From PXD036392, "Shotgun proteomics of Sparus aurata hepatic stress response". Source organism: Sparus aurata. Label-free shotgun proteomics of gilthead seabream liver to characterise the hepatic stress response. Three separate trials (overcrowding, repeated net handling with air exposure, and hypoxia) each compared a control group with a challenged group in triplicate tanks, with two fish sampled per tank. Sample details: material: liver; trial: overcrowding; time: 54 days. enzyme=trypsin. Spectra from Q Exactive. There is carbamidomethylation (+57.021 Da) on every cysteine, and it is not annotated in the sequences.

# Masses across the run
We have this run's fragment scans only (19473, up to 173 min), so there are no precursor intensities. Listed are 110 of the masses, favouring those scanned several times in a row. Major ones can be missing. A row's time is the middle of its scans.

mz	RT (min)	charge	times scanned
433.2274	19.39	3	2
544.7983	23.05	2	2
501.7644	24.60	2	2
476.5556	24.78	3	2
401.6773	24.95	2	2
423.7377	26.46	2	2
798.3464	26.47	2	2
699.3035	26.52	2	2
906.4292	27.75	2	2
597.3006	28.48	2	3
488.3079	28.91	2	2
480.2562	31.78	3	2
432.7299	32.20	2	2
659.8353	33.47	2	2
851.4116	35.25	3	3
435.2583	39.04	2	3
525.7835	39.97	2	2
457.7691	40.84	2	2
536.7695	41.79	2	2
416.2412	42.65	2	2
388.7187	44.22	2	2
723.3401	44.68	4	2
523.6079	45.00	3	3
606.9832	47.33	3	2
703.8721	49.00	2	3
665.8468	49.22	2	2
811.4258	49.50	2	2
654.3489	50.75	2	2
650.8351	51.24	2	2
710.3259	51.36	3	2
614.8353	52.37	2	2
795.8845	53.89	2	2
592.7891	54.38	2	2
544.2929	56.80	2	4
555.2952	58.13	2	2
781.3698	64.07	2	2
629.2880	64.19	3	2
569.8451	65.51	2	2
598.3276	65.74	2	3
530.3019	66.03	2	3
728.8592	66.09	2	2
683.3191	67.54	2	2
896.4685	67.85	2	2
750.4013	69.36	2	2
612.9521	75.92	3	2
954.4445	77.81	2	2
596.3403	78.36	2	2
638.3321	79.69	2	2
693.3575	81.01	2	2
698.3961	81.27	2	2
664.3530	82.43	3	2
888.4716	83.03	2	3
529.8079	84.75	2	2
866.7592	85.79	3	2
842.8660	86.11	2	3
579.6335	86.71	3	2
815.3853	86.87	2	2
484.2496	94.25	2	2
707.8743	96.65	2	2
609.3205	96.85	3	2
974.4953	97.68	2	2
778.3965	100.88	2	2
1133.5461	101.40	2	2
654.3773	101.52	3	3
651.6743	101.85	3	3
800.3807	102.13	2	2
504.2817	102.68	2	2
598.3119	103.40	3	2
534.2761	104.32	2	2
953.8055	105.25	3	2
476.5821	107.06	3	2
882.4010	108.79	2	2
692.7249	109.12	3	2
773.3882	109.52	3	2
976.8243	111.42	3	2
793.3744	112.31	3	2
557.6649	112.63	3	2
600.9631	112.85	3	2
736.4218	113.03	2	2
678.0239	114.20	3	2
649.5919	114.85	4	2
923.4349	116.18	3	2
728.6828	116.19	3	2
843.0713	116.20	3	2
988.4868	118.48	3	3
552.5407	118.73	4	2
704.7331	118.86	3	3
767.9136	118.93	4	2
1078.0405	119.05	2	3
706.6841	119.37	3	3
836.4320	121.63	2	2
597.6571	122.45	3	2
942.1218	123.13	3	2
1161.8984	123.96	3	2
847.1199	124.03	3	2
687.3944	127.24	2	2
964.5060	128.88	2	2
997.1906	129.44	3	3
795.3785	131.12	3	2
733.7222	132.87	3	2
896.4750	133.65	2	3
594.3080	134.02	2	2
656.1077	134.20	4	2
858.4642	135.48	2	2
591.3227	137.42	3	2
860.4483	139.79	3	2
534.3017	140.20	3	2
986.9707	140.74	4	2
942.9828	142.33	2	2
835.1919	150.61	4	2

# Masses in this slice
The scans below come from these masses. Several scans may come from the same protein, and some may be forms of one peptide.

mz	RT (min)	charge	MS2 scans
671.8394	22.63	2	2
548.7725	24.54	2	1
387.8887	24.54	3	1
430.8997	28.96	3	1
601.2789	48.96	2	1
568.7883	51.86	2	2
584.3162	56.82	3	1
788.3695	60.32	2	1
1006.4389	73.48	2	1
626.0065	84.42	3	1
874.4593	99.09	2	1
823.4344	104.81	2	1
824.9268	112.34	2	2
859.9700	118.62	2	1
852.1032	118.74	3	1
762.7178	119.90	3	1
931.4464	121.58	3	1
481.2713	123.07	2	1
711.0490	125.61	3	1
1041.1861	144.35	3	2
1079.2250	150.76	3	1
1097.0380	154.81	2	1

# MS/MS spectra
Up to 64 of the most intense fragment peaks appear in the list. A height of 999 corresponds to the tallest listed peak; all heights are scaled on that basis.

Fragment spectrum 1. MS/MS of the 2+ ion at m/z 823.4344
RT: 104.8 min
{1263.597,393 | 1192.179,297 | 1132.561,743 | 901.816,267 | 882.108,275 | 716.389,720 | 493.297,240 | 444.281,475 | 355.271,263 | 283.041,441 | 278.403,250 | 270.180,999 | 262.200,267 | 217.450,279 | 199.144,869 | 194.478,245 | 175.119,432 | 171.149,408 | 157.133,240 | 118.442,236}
Fragment annotation:
444.281	y4
716.389	y7 +GTN
1132.561	y10 +TWE
1263.597	y11 +M
199.144	b2 +VV
270.180	b3 +A
171.149	a2
Leading candidate: VVAIMTWEGTNPSLK (prob. 0.90)
Source protein: N-acyl-aliphatic-L-amino acid amidohydrolase (ACY1, A0A671YCV1)

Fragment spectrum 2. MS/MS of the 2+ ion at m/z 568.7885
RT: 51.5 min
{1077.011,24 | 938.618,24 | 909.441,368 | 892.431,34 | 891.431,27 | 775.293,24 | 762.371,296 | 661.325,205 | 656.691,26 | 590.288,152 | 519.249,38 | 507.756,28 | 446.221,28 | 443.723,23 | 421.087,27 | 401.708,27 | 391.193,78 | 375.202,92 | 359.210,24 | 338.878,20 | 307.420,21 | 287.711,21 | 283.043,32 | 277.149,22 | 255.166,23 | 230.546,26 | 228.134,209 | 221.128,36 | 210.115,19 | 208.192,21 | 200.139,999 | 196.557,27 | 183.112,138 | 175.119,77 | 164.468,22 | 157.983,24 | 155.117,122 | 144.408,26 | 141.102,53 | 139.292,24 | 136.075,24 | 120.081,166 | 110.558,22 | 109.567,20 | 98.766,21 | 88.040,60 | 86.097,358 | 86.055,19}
Fragment annotation:
175.119	y1 +R
391.193	y3 +SE
519.249	y4 +Q
590.288	y5 +A
661.325	y6 +A
762.371	y7 +T
909.441	y8 +F
228.134	b2 +NI
375.202	b3 +F
891.431	y8-H2O
446.221	y8-H2O²⁺
200.139	a2
86.097	imm. L/I
120.081	imm. F
Leading candidate: NIFTAAQSER (prob. 0.99)
Source protein: Sulfotransferase (LOC115575713, A0A671Z0V8)

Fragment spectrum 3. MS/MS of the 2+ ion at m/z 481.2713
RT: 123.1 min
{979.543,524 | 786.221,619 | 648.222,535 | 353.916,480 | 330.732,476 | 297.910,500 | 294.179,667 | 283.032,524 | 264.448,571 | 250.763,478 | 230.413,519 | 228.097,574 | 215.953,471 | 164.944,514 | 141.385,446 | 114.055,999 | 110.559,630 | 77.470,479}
Fragment annotation:
294.179	y2 +FK
114.055	b1 +(+42.01)-A
228.097	b2 +N
Leading candidate: (+42.01)-ANVVLEFK (prob. 0.90)
Source protein: Aminopeptidase like 1 (NPEPL1, A0A671YI76)

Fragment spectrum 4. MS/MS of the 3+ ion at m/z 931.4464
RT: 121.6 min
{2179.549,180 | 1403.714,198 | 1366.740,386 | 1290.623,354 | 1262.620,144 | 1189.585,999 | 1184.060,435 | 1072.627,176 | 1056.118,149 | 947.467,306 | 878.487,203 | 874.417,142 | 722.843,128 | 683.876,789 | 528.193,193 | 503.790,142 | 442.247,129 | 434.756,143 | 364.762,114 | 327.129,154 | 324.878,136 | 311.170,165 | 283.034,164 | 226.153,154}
Fragment annotation:
1366.740	y11
683.876	y11²⁺
947.467	y16²⁺
1184.060	y22²⁺
327.129	b4
311.170	int. GPGV
528.193	int. PEGED
Leading candidate: DGPGVGGGQSSPEGEDPSVSLFREYLR (prob. 0.60)
Source protein: N-acyl-aliphatic-L-amino acid amidohydrolase (ACY1, A0A671YCV1), if the peptide is right

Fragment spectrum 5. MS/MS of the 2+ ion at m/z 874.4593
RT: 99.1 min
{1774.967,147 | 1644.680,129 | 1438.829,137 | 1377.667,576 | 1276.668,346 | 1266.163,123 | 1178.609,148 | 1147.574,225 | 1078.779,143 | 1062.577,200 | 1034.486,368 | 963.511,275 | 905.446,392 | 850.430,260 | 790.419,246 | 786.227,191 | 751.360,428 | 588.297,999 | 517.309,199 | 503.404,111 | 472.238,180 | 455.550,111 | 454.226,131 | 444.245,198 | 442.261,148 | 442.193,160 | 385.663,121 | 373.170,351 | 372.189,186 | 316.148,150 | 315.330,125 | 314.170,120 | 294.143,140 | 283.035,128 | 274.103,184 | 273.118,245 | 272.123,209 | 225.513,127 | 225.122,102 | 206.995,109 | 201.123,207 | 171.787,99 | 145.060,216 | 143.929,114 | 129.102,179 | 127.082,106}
Fragment annotation:
588.297	y6
751.360	y7 +Y
850.430	y8 +V
963.511	y9 +I
1062.577	y10 +V
1276.668	y12 +VD
201.123	b2 +VT
316.148	b3 +D
373.170	b4 +G
472.238	b5 +V
129.102	y1-H2O
454.226	b5-H2O
444.245	a5
272.123	int. DGV
274.103	int. TDG
314.170	int. VVD
442.193	int. PSAAD
Leading candidate: VTDGVVDVIVYPSAADK (prob. 0.99)
Source protein: APOBEC1 complementation factor (A1CF, A0A671WUU6)
Looks chimeric with: SGQVTELEDSWITQR, charge 2, m/z 874.93; its peaks: b2 145.060, b3 273.118, b4 372.189, y4 517.309, y6 790.419, y7 905.446, y8 1034.486, y9 1147.574, y11 1377.667

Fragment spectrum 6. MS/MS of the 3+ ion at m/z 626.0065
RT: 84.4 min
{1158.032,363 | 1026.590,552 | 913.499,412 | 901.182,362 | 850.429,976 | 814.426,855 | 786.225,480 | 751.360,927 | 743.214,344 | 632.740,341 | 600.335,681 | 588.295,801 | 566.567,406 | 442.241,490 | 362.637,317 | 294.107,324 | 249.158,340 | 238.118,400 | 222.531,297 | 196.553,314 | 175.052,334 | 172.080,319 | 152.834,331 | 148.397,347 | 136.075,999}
Compared with scan 5, this peptide measures about 128.09 Da heavier. The peaks in common include scan 5's y6, y7 and y8. Moved by the same mass: scan 5's b5 to 600.335 (b6 here).
Fragment annotation:
588.295	y6
751.360	y7 +Y
850.429	y8 +V
600.335	b6
814.426	b8 +VD
913.499	b9 +V
1026.590	b10 +I
136.075	imm. Y
Leading candidate: KVTDGVVDVIVYPSAADK (prob. 0.90)
Source protein: APOBEC1 complementation factor (A1CF, A0A671WUU6)

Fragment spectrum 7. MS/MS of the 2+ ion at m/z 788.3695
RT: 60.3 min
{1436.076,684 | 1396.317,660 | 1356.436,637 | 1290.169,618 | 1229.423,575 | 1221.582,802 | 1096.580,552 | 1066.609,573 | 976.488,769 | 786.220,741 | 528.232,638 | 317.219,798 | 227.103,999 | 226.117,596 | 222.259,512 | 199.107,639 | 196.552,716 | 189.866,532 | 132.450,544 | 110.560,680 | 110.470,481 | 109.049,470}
Fragment annotation:
317.219	y3 +GLK
976.488	y9
1221.582	y11 +NM
226.117	b3 +AGP
Leading candidate: AGPENMDTSLNEGLK (prob. 0.90)
Source protein: Protein odr-4 homolog (ODR4, A0A671UUH3)

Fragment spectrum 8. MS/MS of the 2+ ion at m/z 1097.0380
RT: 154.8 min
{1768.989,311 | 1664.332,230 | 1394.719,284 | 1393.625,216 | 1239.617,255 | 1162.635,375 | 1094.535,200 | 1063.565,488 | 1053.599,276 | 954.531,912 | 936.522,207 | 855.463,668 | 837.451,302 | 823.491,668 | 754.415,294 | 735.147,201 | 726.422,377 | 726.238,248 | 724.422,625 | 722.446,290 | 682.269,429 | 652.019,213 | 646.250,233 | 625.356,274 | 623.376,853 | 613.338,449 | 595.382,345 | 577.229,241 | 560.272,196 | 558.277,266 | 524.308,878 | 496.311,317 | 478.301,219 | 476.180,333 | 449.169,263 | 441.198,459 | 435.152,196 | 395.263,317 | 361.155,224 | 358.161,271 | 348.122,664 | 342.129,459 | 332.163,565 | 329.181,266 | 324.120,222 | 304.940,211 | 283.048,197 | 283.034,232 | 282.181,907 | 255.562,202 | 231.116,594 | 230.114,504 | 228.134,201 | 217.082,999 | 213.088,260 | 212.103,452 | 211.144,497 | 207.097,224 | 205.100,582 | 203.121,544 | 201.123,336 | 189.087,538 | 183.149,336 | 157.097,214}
Fragment annotation: none made
Leading candidate: no peptide assigned

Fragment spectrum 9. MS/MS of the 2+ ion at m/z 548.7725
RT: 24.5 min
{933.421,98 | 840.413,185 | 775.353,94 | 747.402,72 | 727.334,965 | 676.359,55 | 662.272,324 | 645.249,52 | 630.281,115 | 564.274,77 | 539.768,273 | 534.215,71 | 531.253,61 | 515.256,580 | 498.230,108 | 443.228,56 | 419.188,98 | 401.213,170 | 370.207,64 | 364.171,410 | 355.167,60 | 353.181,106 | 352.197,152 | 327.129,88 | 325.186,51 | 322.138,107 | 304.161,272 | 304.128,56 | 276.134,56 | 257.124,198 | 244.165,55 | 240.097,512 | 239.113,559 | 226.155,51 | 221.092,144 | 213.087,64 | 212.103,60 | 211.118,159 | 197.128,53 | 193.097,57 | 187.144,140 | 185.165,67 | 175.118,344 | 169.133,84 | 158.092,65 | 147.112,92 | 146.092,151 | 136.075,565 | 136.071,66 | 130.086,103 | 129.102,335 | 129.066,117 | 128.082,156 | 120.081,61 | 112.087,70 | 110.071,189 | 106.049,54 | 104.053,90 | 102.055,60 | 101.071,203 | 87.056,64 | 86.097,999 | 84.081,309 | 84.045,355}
Fragment annotation:
175.118	y1 +R
304.161	y2 +E
401.213	y3 +P
515.256	y4 +N
630.281	y5 +D
727.334	y6 +P
364.171	y6²⁺
840.413	y7 +L
257.124	b2 +QQ
370.207	b3 +L
158.092	y1-NH3
498.230	y4-NH3
355.167	y6-H2O²⁺
239.113	b2-H2O
240.097	b2-NH3
352.197	b3-H2O
353.181	b3-NH3
564.274	b5-H2O
101.071	a1
539.768	precursor-H2O²⁺
212.103	int. NP
213.087	int. PD
327.129	int. PDN
84.045	imm. E-H2O
86.097	imm. L/I
87.056	imm. N
102.055	imm. E
112.087	imm. R-NH3
Leading candidate: QQLPDNPER (prob. 0.99)
Source protein: Tripartite motif containing 35-12 (A0A671WMY2)

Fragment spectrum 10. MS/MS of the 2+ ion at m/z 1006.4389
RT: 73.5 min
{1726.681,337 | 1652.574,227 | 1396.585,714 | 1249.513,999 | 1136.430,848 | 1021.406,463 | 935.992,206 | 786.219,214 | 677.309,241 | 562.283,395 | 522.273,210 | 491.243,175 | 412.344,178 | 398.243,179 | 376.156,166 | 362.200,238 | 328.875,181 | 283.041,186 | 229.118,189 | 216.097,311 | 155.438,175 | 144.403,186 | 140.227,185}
Fragment annotation:
362.200	y3 +SQK
491.243	y4 +E
562.283	y5 +A
677.309	y6 +D
1021.406	y9 +DND
1136.430	y10 +D
1249.513	y11 +L
1396.585	y12 +F
1726.681	y15 +DSQ
216.097	int. SQ
229.118	int. ID
Leading candidate: ATIDSQFLDDNDDAESQK (prob. 0.99)
Source protein: Solute carrier family 38 member 4 (SLC38A4, A0A671VMG4)

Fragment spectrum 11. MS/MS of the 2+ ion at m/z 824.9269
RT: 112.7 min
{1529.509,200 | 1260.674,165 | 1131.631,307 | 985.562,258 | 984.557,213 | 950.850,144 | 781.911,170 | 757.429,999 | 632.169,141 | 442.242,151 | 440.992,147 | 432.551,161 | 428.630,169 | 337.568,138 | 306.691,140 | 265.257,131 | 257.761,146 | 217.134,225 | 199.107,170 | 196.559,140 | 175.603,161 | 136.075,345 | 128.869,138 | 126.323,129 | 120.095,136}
Fragment annotation:
757.429	y7
984.557	y9 +NI
1131.631	y10 +F
1260.674	y11 +E
985.562	y9+i
Leading candidate: GSPFEFNIGQGQVIR (prob. 0.90)
Source protein: peptidylprolyl isomerase (LOC115572251, A0A671TUY9)

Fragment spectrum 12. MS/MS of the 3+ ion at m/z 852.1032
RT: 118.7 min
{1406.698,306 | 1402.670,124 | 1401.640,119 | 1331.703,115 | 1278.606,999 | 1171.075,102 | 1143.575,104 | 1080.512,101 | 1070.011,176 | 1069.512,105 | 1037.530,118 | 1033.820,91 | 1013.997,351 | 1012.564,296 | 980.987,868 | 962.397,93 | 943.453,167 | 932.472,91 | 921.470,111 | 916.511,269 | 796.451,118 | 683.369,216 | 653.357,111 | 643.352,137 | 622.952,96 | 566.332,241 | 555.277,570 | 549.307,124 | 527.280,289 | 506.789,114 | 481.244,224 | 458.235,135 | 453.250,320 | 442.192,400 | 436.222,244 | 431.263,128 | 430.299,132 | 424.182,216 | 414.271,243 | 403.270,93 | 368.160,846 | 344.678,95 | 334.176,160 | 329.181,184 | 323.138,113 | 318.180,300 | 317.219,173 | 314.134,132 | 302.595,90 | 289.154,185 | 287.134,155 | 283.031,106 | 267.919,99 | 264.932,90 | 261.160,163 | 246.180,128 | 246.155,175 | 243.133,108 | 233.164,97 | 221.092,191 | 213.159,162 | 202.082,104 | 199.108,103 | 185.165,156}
Fragment annotation:
246.180	y2 +VK
317.219	y3 +A
430.299	y4 +L
1080.512	y9
1278.606	y11 +PT
1406.698	y12 +K
980.987	y17²⁺
1037.530	y18²⁺ +L
221.092	b2 +YG
368.160	b3 +F
481.244	b4 +L
453.250	a4
314.134	int. PES
318.180	int. GFL
329.181	int. SQI
431.263	int. GFLL
442.192	int. PESQ
555.277	int. PESQI
683.369	int. PESQIK
Leading candidate: YGFLLPESQIKPTCEETMLAVK (prob. 0.99)
Source protein: Carboxypeptidase B (CPB1, A0A671XNG6)

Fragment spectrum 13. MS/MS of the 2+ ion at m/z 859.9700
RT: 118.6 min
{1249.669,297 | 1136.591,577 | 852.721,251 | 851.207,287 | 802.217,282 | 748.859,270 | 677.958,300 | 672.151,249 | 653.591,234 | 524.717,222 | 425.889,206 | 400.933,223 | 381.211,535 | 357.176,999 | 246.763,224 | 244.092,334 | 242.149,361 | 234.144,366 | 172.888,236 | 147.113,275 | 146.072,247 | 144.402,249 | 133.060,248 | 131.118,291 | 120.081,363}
Fragment annotation:
147.113	y1 +K
234.144	y2 +S
381.211	y3 +F
1136.591	y10
1249.669	y11 +I
242.149	b2 +IQ
357.176	b3 +D
244.092	int. QD
120.081	imm. F
Leading candidate: IQDLIDSNQVLVFSK (prob. 0.99)
Source protein: thioredoxin-disulfide reductase (NADPH) (TXNRD3, A0A671UZH0)

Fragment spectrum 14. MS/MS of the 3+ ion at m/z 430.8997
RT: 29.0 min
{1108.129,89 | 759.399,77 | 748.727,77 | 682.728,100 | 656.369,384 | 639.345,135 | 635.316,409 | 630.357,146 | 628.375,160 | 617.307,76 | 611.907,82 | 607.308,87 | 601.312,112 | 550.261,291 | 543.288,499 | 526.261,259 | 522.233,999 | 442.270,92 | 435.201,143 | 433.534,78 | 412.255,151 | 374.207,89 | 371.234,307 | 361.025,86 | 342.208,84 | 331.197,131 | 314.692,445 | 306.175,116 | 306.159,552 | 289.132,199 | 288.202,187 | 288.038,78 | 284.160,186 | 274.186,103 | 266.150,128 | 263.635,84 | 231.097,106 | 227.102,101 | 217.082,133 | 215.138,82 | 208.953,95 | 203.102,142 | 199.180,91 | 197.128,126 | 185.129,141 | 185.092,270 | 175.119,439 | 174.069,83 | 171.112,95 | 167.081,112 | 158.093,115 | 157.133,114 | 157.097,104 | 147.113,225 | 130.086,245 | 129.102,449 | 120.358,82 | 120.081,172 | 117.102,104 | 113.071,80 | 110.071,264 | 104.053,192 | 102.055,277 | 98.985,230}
Fragment annotation:
175.119	y1 +R
306.159	y2 +M
435.201	y3 +E
522.233	y4 +S
635.316	y5 +L
543.288	b4
656.369	b5 +I
158.093	y1-NH3
289.132	y2-NH3
617.307	y5-H2O
526.261	b4-NH3
263.635	b4-NH3²⁺
639.345	b5-NH3
628.375	a5
102.055	imm. E
104.053	imm. M
Leading candidate: KREEILSEMR (prob. 0.99)
Source protein: APOBEC1 complementation factor (A1CF, A0A671WUU6)

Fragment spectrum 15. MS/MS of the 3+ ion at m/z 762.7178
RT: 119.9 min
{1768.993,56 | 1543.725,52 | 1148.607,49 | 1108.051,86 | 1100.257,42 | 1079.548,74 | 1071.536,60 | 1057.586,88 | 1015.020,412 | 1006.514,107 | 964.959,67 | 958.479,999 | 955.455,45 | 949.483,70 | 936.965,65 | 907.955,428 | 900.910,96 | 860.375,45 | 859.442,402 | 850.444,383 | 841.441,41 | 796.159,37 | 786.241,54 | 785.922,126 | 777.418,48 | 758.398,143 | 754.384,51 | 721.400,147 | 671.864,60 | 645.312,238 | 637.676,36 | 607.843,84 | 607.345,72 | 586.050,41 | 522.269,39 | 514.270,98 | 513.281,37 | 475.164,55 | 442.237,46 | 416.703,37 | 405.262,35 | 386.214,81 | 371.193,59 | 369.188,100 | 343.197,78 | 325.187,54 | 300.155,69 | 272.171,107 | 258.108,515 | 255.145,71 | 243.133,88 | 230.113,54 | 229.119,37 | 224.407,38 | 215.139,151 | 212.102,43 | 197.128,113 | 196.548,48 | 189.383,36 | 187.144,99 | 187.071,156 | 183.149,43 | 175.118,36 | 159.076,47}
Fragment annotation:
175.118	y1 +R
272.171	y2 +P
386.214	y3 +N
514.270	y4 +Q
645.312	y5 +M
758.398	y6 +I
859.442	y7 +T
1057.586	y9 +VV
607.345	y10²⁺ +R
671.864	y11²⁺ +E
721.400	y12²⁺ +V
785.922	y13²⁺ +E
850.444	y14²⁺ +E
907.955	y15²⁺ +D
958.479	y16²⁺ +T
1015.020	y17²⁺ +L
1079.548	y18²⁺ +E
1108.051	y19²⁺ +G
258.108	b3 +AGE
371.193	b4 +L
255.145	y2-NH3
369.188	y3-NH3
841.441	y7-H2O
949.483	y16-H2O²⁺
1006.514	y17-NH3²⁺
230.113	a3
343.197	a4
159.076	int. GE-CO
187.071	int. GE
187.144	int. LT-CO
197.128	int. LT-H2O
212.102	int. NP
215.139	int. LT
229.119	int. EV
243.133	int. EL
300.155	int. GEL
475.164	int. TDEE
607.843	y10²⁺+i
Leading candidate: AGELTDEEVERVVTIMQNPR (prob. 0.99)
Source protein: Small ribosomal subunit protein uS13 (RPS18, A0A671TID1)

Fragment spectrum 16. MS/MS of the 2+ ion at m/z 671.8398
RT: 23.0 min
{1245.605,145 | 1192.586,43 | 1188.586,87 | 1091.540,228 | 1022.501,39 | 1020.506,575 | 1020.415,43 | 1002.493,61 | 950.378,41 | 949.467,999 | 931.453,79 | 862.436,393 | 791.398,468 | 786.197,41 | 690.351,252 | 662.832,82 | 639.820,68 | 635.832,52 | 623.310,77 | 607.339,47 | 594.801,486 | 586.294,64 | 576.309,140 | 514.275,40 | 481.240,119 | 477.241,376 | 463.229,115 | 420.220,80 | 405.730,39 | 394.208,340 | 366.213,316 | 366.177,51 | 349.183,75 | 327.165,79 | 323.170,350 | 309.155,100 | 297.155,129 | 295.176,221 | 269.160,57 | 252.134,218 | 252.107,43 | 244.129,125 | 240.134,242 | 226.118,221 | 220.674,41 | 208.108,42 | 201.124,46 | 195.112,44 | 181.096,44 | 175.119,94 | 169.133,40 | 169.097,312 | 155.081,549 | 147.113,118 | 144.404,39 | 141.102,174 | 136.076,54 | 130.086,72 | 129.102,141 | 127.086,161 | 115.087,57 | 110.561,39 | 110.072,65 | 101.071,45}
Fragment annotation: none made
Leading candidate: not identified

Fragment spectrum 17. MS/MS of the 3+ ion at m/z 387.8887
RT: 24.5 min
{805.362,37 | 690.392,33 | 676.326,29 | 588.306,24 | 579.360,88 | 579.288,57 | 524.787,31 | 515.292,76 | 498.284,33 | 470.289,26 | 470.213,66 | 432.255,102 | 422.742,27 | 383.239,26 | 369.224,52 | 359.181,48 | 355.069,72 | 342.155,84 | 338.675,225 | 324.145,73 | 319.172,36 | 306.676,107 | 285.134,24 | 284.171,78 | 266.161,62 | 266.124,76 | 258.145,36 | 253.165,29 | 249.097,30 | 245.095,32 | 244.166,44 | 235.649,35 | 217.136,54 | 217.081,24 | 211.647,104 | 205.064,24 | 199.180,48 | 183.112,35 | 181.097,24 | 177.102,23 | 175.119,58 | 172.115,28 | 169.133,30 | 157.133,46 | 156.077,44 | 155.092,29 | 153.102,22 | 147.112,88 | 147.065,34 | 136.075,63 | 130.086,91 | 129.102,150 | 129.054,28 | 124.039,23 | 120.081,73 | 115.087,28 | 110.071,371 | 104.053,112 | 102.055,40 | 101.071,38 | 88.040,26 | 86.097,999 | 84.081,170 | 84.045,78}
Fragment annotation:
147.112	y1 +K
284.171	y2 +H
383.239	y3 +V
579.360	y5 +PV
422.742	y7²⁺ +HQ
524.787	y9²⁺ +GF
129.102	y1-H2O
130.086	y1-NH3
266.161	y2-H2O
690.392	y6-NH3
153.102	b2-H2O
266.124	int. HQ
285.134	int. FH
342.155	int. GFH
470.213	int. GFHQ
84.045	imm. Q-NH3
84.081	imm. K-NH3
86.097	imm. L/I
101.071	imm. Q
110.071	imm. H
120.081	imm. F
Leading candidate: IGFHQPVVHK (prob. 0.99)
Source protein: thiopurine S-methyltransferase (LOC115578729, A0A671VXK9)

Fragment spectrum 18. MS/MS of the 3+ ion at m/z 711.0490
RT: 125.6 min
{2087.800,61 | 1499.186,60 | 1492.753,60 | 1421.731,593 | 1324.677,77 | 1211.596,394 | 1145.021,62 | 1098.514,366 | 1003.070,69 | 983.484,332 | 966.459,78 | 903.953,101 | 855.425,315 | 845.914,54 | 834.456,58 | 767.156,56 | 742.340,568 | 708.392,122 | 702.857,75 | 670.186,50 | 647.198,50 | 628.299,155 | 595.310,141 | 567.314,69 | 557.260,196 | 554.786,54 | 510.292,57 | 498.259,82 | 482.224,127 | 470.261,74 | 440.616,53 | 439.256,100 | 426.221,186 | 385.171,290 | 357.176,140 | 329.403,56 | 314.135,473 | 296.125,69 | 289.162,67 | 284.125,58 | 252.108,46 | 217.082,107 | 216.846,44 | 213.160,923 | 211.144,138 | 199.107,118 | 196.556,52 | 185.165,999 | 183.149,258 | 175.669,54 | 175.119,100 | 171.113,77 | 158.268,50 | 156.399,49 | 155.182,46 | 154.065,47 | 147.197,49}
Fragment annotation:
175.119	y1 +R
289.162	y2 +N
426.221	y3 +H
557.260	y4 +M
628.299	y5 +A
742.340	y6 +N
855.425	y7 +I
983.484	y8 +Q
1098.514	y9 +D
1211.596	y10 +L
1324.677	y11 +I
1421.731	y12 +P
213.160	b2 +IV
966.459	y8-NH3
702.857	y12-NH3²⁺
845.914	y15-H2O²⁺
185.165	a2
171.113	int. PT-CO
183.149	int. LP-CO
199.107	int. PT
211.144	int. LP
217.082	int. TD
252.108	int. HN
284.125	int. DAP
296.125	int. PTD-H2O
314.135	int. PTD
357.176	int. LDQ
385.171	int. PTDA
439.256	int. PILD
470.261	int. ILDQ
482.224	int. PTDAP
567.314	int. PILDQ
595.310	int. PTDAPI
Leading candidate: IVLPTDAPILDQINAMHNR (prob. 0.99)
Source protein: Beta-ureidopropionase (UPB1, A0A671XIF1)

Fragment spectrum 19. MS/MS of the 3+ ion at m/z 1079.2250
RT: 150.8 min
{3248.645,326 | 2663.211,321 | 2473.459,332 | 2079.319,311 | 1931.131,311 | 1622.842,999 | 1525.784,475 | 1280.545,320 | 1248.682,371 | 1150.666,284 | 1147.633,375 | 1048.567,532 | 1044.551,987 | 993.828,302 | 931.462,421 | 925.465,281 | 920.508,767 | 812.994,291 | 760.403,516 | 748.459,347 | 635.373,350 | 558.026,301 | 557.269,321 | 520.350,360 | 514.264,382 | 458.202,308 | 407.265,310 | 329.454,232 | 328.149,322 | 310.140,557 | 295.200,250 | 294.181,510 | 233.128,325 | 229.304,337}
Fragment annotation:
294.181	y2 +FK
407.265	y3 +I
520.350	y4 +I
635.373	y5 +D
748.459	y6 +I
920.508	y8 +GD
1048.567	y9 +Q
1147.633	y10 +V
1248.682	y11 +T
1525.784	y13 +YN
1622.842	y14 +P
310.140	int. PTE-H2O
328.149	int. PTE
514.264	int. PPFTA
Leading candidate: ELPTEPPFTAFVGNLPYNTVQGDIDIIFK (prob. 0.90)
Source protein: Eukaryotic translation initiation factor 4H (EIF4H, A0A671TVN6)

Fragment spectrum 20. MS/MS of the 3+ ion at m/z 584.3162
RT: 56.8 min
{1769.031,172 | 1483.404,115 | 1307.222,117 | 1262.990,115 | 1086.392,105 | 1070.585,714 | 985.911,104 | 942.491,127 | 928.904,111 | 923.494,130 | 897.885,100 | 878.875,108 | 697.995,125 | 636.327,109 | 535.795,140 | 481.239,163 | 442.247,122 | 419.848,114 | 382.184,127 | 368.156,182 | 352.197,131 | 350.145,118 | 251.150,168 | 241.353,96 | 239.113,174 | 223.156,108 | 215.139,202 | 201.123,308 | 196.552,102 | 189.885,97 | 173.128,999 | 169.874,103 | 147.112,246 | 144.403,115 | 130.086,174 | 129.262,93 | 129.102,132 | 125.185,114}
Fragment annotation:
147.112	y1 +K
1070.585	y9
535.795	y9²⁺
201.123	b2 +SL
129.102	y1-H2O
130.086	y1-NH3
173.128	a2
350.145	int. ETH-H2O
352.197	int. THL
368.156	int. ETH
481.239	int. LETH
Leading candidate: SLETHLPEAELREVK (prob. 0.60)
Source protein: Beta-ureidopropionase (UPB1, A0A671XIF1), if the peptide is right

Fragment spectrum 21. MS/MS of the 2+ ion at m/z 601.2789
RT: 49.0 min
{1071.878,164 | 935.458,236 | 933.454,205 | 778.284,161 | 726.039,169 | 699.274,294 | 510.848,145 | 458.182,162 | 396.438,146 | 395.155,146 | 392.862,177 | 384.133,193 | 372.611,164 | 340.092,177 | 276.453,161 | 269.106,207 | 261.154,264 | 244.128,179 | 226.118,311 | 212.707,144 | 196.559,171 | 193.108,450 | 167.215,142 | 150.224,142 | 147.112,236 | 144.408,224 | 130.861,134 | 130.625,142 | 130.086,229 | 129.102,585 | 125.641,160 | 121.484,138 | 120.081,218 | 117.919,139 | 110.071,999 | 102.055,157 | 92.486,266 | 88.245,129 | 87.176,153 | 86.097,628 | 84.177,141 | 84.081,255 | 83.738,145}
Fragment annotation:
147.112	y1 +K
261.154	y2 +N
933.454	y8
269.106	b2 +HM
384.133	b3 +D
699.274	b6 +LSD
129.102	y1-H2O
130.086	y1-NH3
244.128	y2-NH3
84.081	imm. K-NH3
86.097	imm. L/I
102.055	imm. E
110.071	imm. H
Leading candidate: HMDLSDLENK (prob. 0.99)
Source protein: 2-amino-3-ketobutyrate coenzyme A ligase, mitochondrial (GCAT, A0A671YMF8)

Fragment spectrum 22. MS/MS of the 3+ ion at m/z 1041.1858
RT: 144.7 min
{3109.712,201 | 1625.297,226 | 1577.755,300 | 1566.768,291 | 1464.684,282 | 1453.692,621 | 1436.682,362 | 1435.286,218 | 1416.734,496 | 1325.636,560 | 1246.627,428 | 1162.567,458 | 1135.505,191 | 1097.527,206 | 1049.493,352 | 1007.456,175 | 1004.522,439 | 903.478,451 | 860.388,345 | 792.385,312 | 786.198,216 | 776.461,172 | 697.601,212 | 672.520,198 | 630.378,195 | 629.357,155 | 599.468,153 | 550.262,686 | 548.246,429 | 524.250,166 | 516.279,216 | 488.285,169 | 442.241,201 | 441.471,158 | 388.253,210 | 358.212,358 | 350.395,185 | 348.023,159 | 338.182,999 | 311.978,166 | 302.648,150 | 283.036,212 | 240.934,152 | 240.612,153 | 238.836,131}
Fragment annotation:
388.253	y4
630.378	y6 +LE
903.478	y9 +GTD
1004.522	y10 +T
1246.627	y12 +NQ
1416.734	y14 +GL
548.246	b4
860.388	b7 +PSQ
1007.456	b8 +F
1135.505	b9 +Q
1464.684	b12 +ESI
1577.755	b13 +I
1436.682	a12
Leading candidate: ERFDPSQFQESIIQGLNQTGTDLEAVAK (prob. 0.90)
Source protein: Basic leucine zipper and W2 domains 1 (BZW1, A0A671U7M2)

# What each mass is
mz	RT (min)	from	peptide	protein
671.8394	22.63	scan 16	not assigned	-
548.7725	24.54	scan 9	QQLPDNPER	Tripartite motif containing 35-12 (A0A671WMY2)
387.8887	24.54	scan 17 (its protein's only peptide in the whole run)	IGFHQPVVHK	thiopurine S-methyltransferase (A0A671VXK9) (rests on one peptide)
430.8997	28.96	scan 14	KREEILSEMR	A1CF
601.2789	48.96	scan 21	HMDLSDLENK	GCAT
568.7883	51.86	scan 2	NIFTAAQSER	Sulfotransferase (A0A671Z0V8)
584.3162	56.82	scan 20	SLETHLPEAELREVK (uncertain)	UPB1, if the peptide is right
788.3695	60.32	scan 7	AGPENMDTSLNEGLK	ODR4
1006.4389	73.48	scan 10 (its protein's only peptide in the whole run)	ATIDSQFLDDNDDAESQK	SLC38A4 (rests on one peptide)
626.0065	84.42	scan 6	KVTDGVVDVIVYPSAADK	A1CF
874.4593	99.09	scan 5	VTDGVVDVIVYPSAADK	A1CF
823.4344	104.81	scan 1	VVAIMTWEGTNPSLK	ACY1
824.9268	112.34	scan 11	GSPFEFNIGQGQVIR	peptidylprolyl isomerase (A0A671TUY9)
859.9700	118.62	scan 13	IQDLIDSNQVLVFSK	TXNRD3
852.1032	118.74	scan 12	YGFLLPESQIKPTCEETMLAVK	CPB1
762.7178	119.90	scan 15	AGELTDEEVERVVTIMQNPR	RPS18
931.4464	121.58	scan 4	DGPGVGGGQSSPEGEDPSVSLFREYLR (uncertain)	ACY1, if the peptide is right
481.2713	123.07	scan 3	(+42.01)-ANVVLEFK	NPEPL1
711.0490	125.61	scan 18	IVLPTDAPILDQINAMHNR	UPB1
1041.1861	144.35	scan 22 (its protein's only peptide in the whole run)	ERFDPSQFQESIIQGLNQTGTDLEAVAK	BZW1 (rests on one peptide)
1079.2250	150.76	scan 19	ELPTEPPFTAFVGNLPYNTVQGDIDIIFK	EIF4H
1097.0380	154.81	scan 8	not assigned	-

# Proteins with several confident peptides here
- Scans 5, 6 and 14: 3 peptides of APOBEC1 complementation factor (A1CF, A0A671WUU6). These scans cover residues 149-176 of its 619 residues.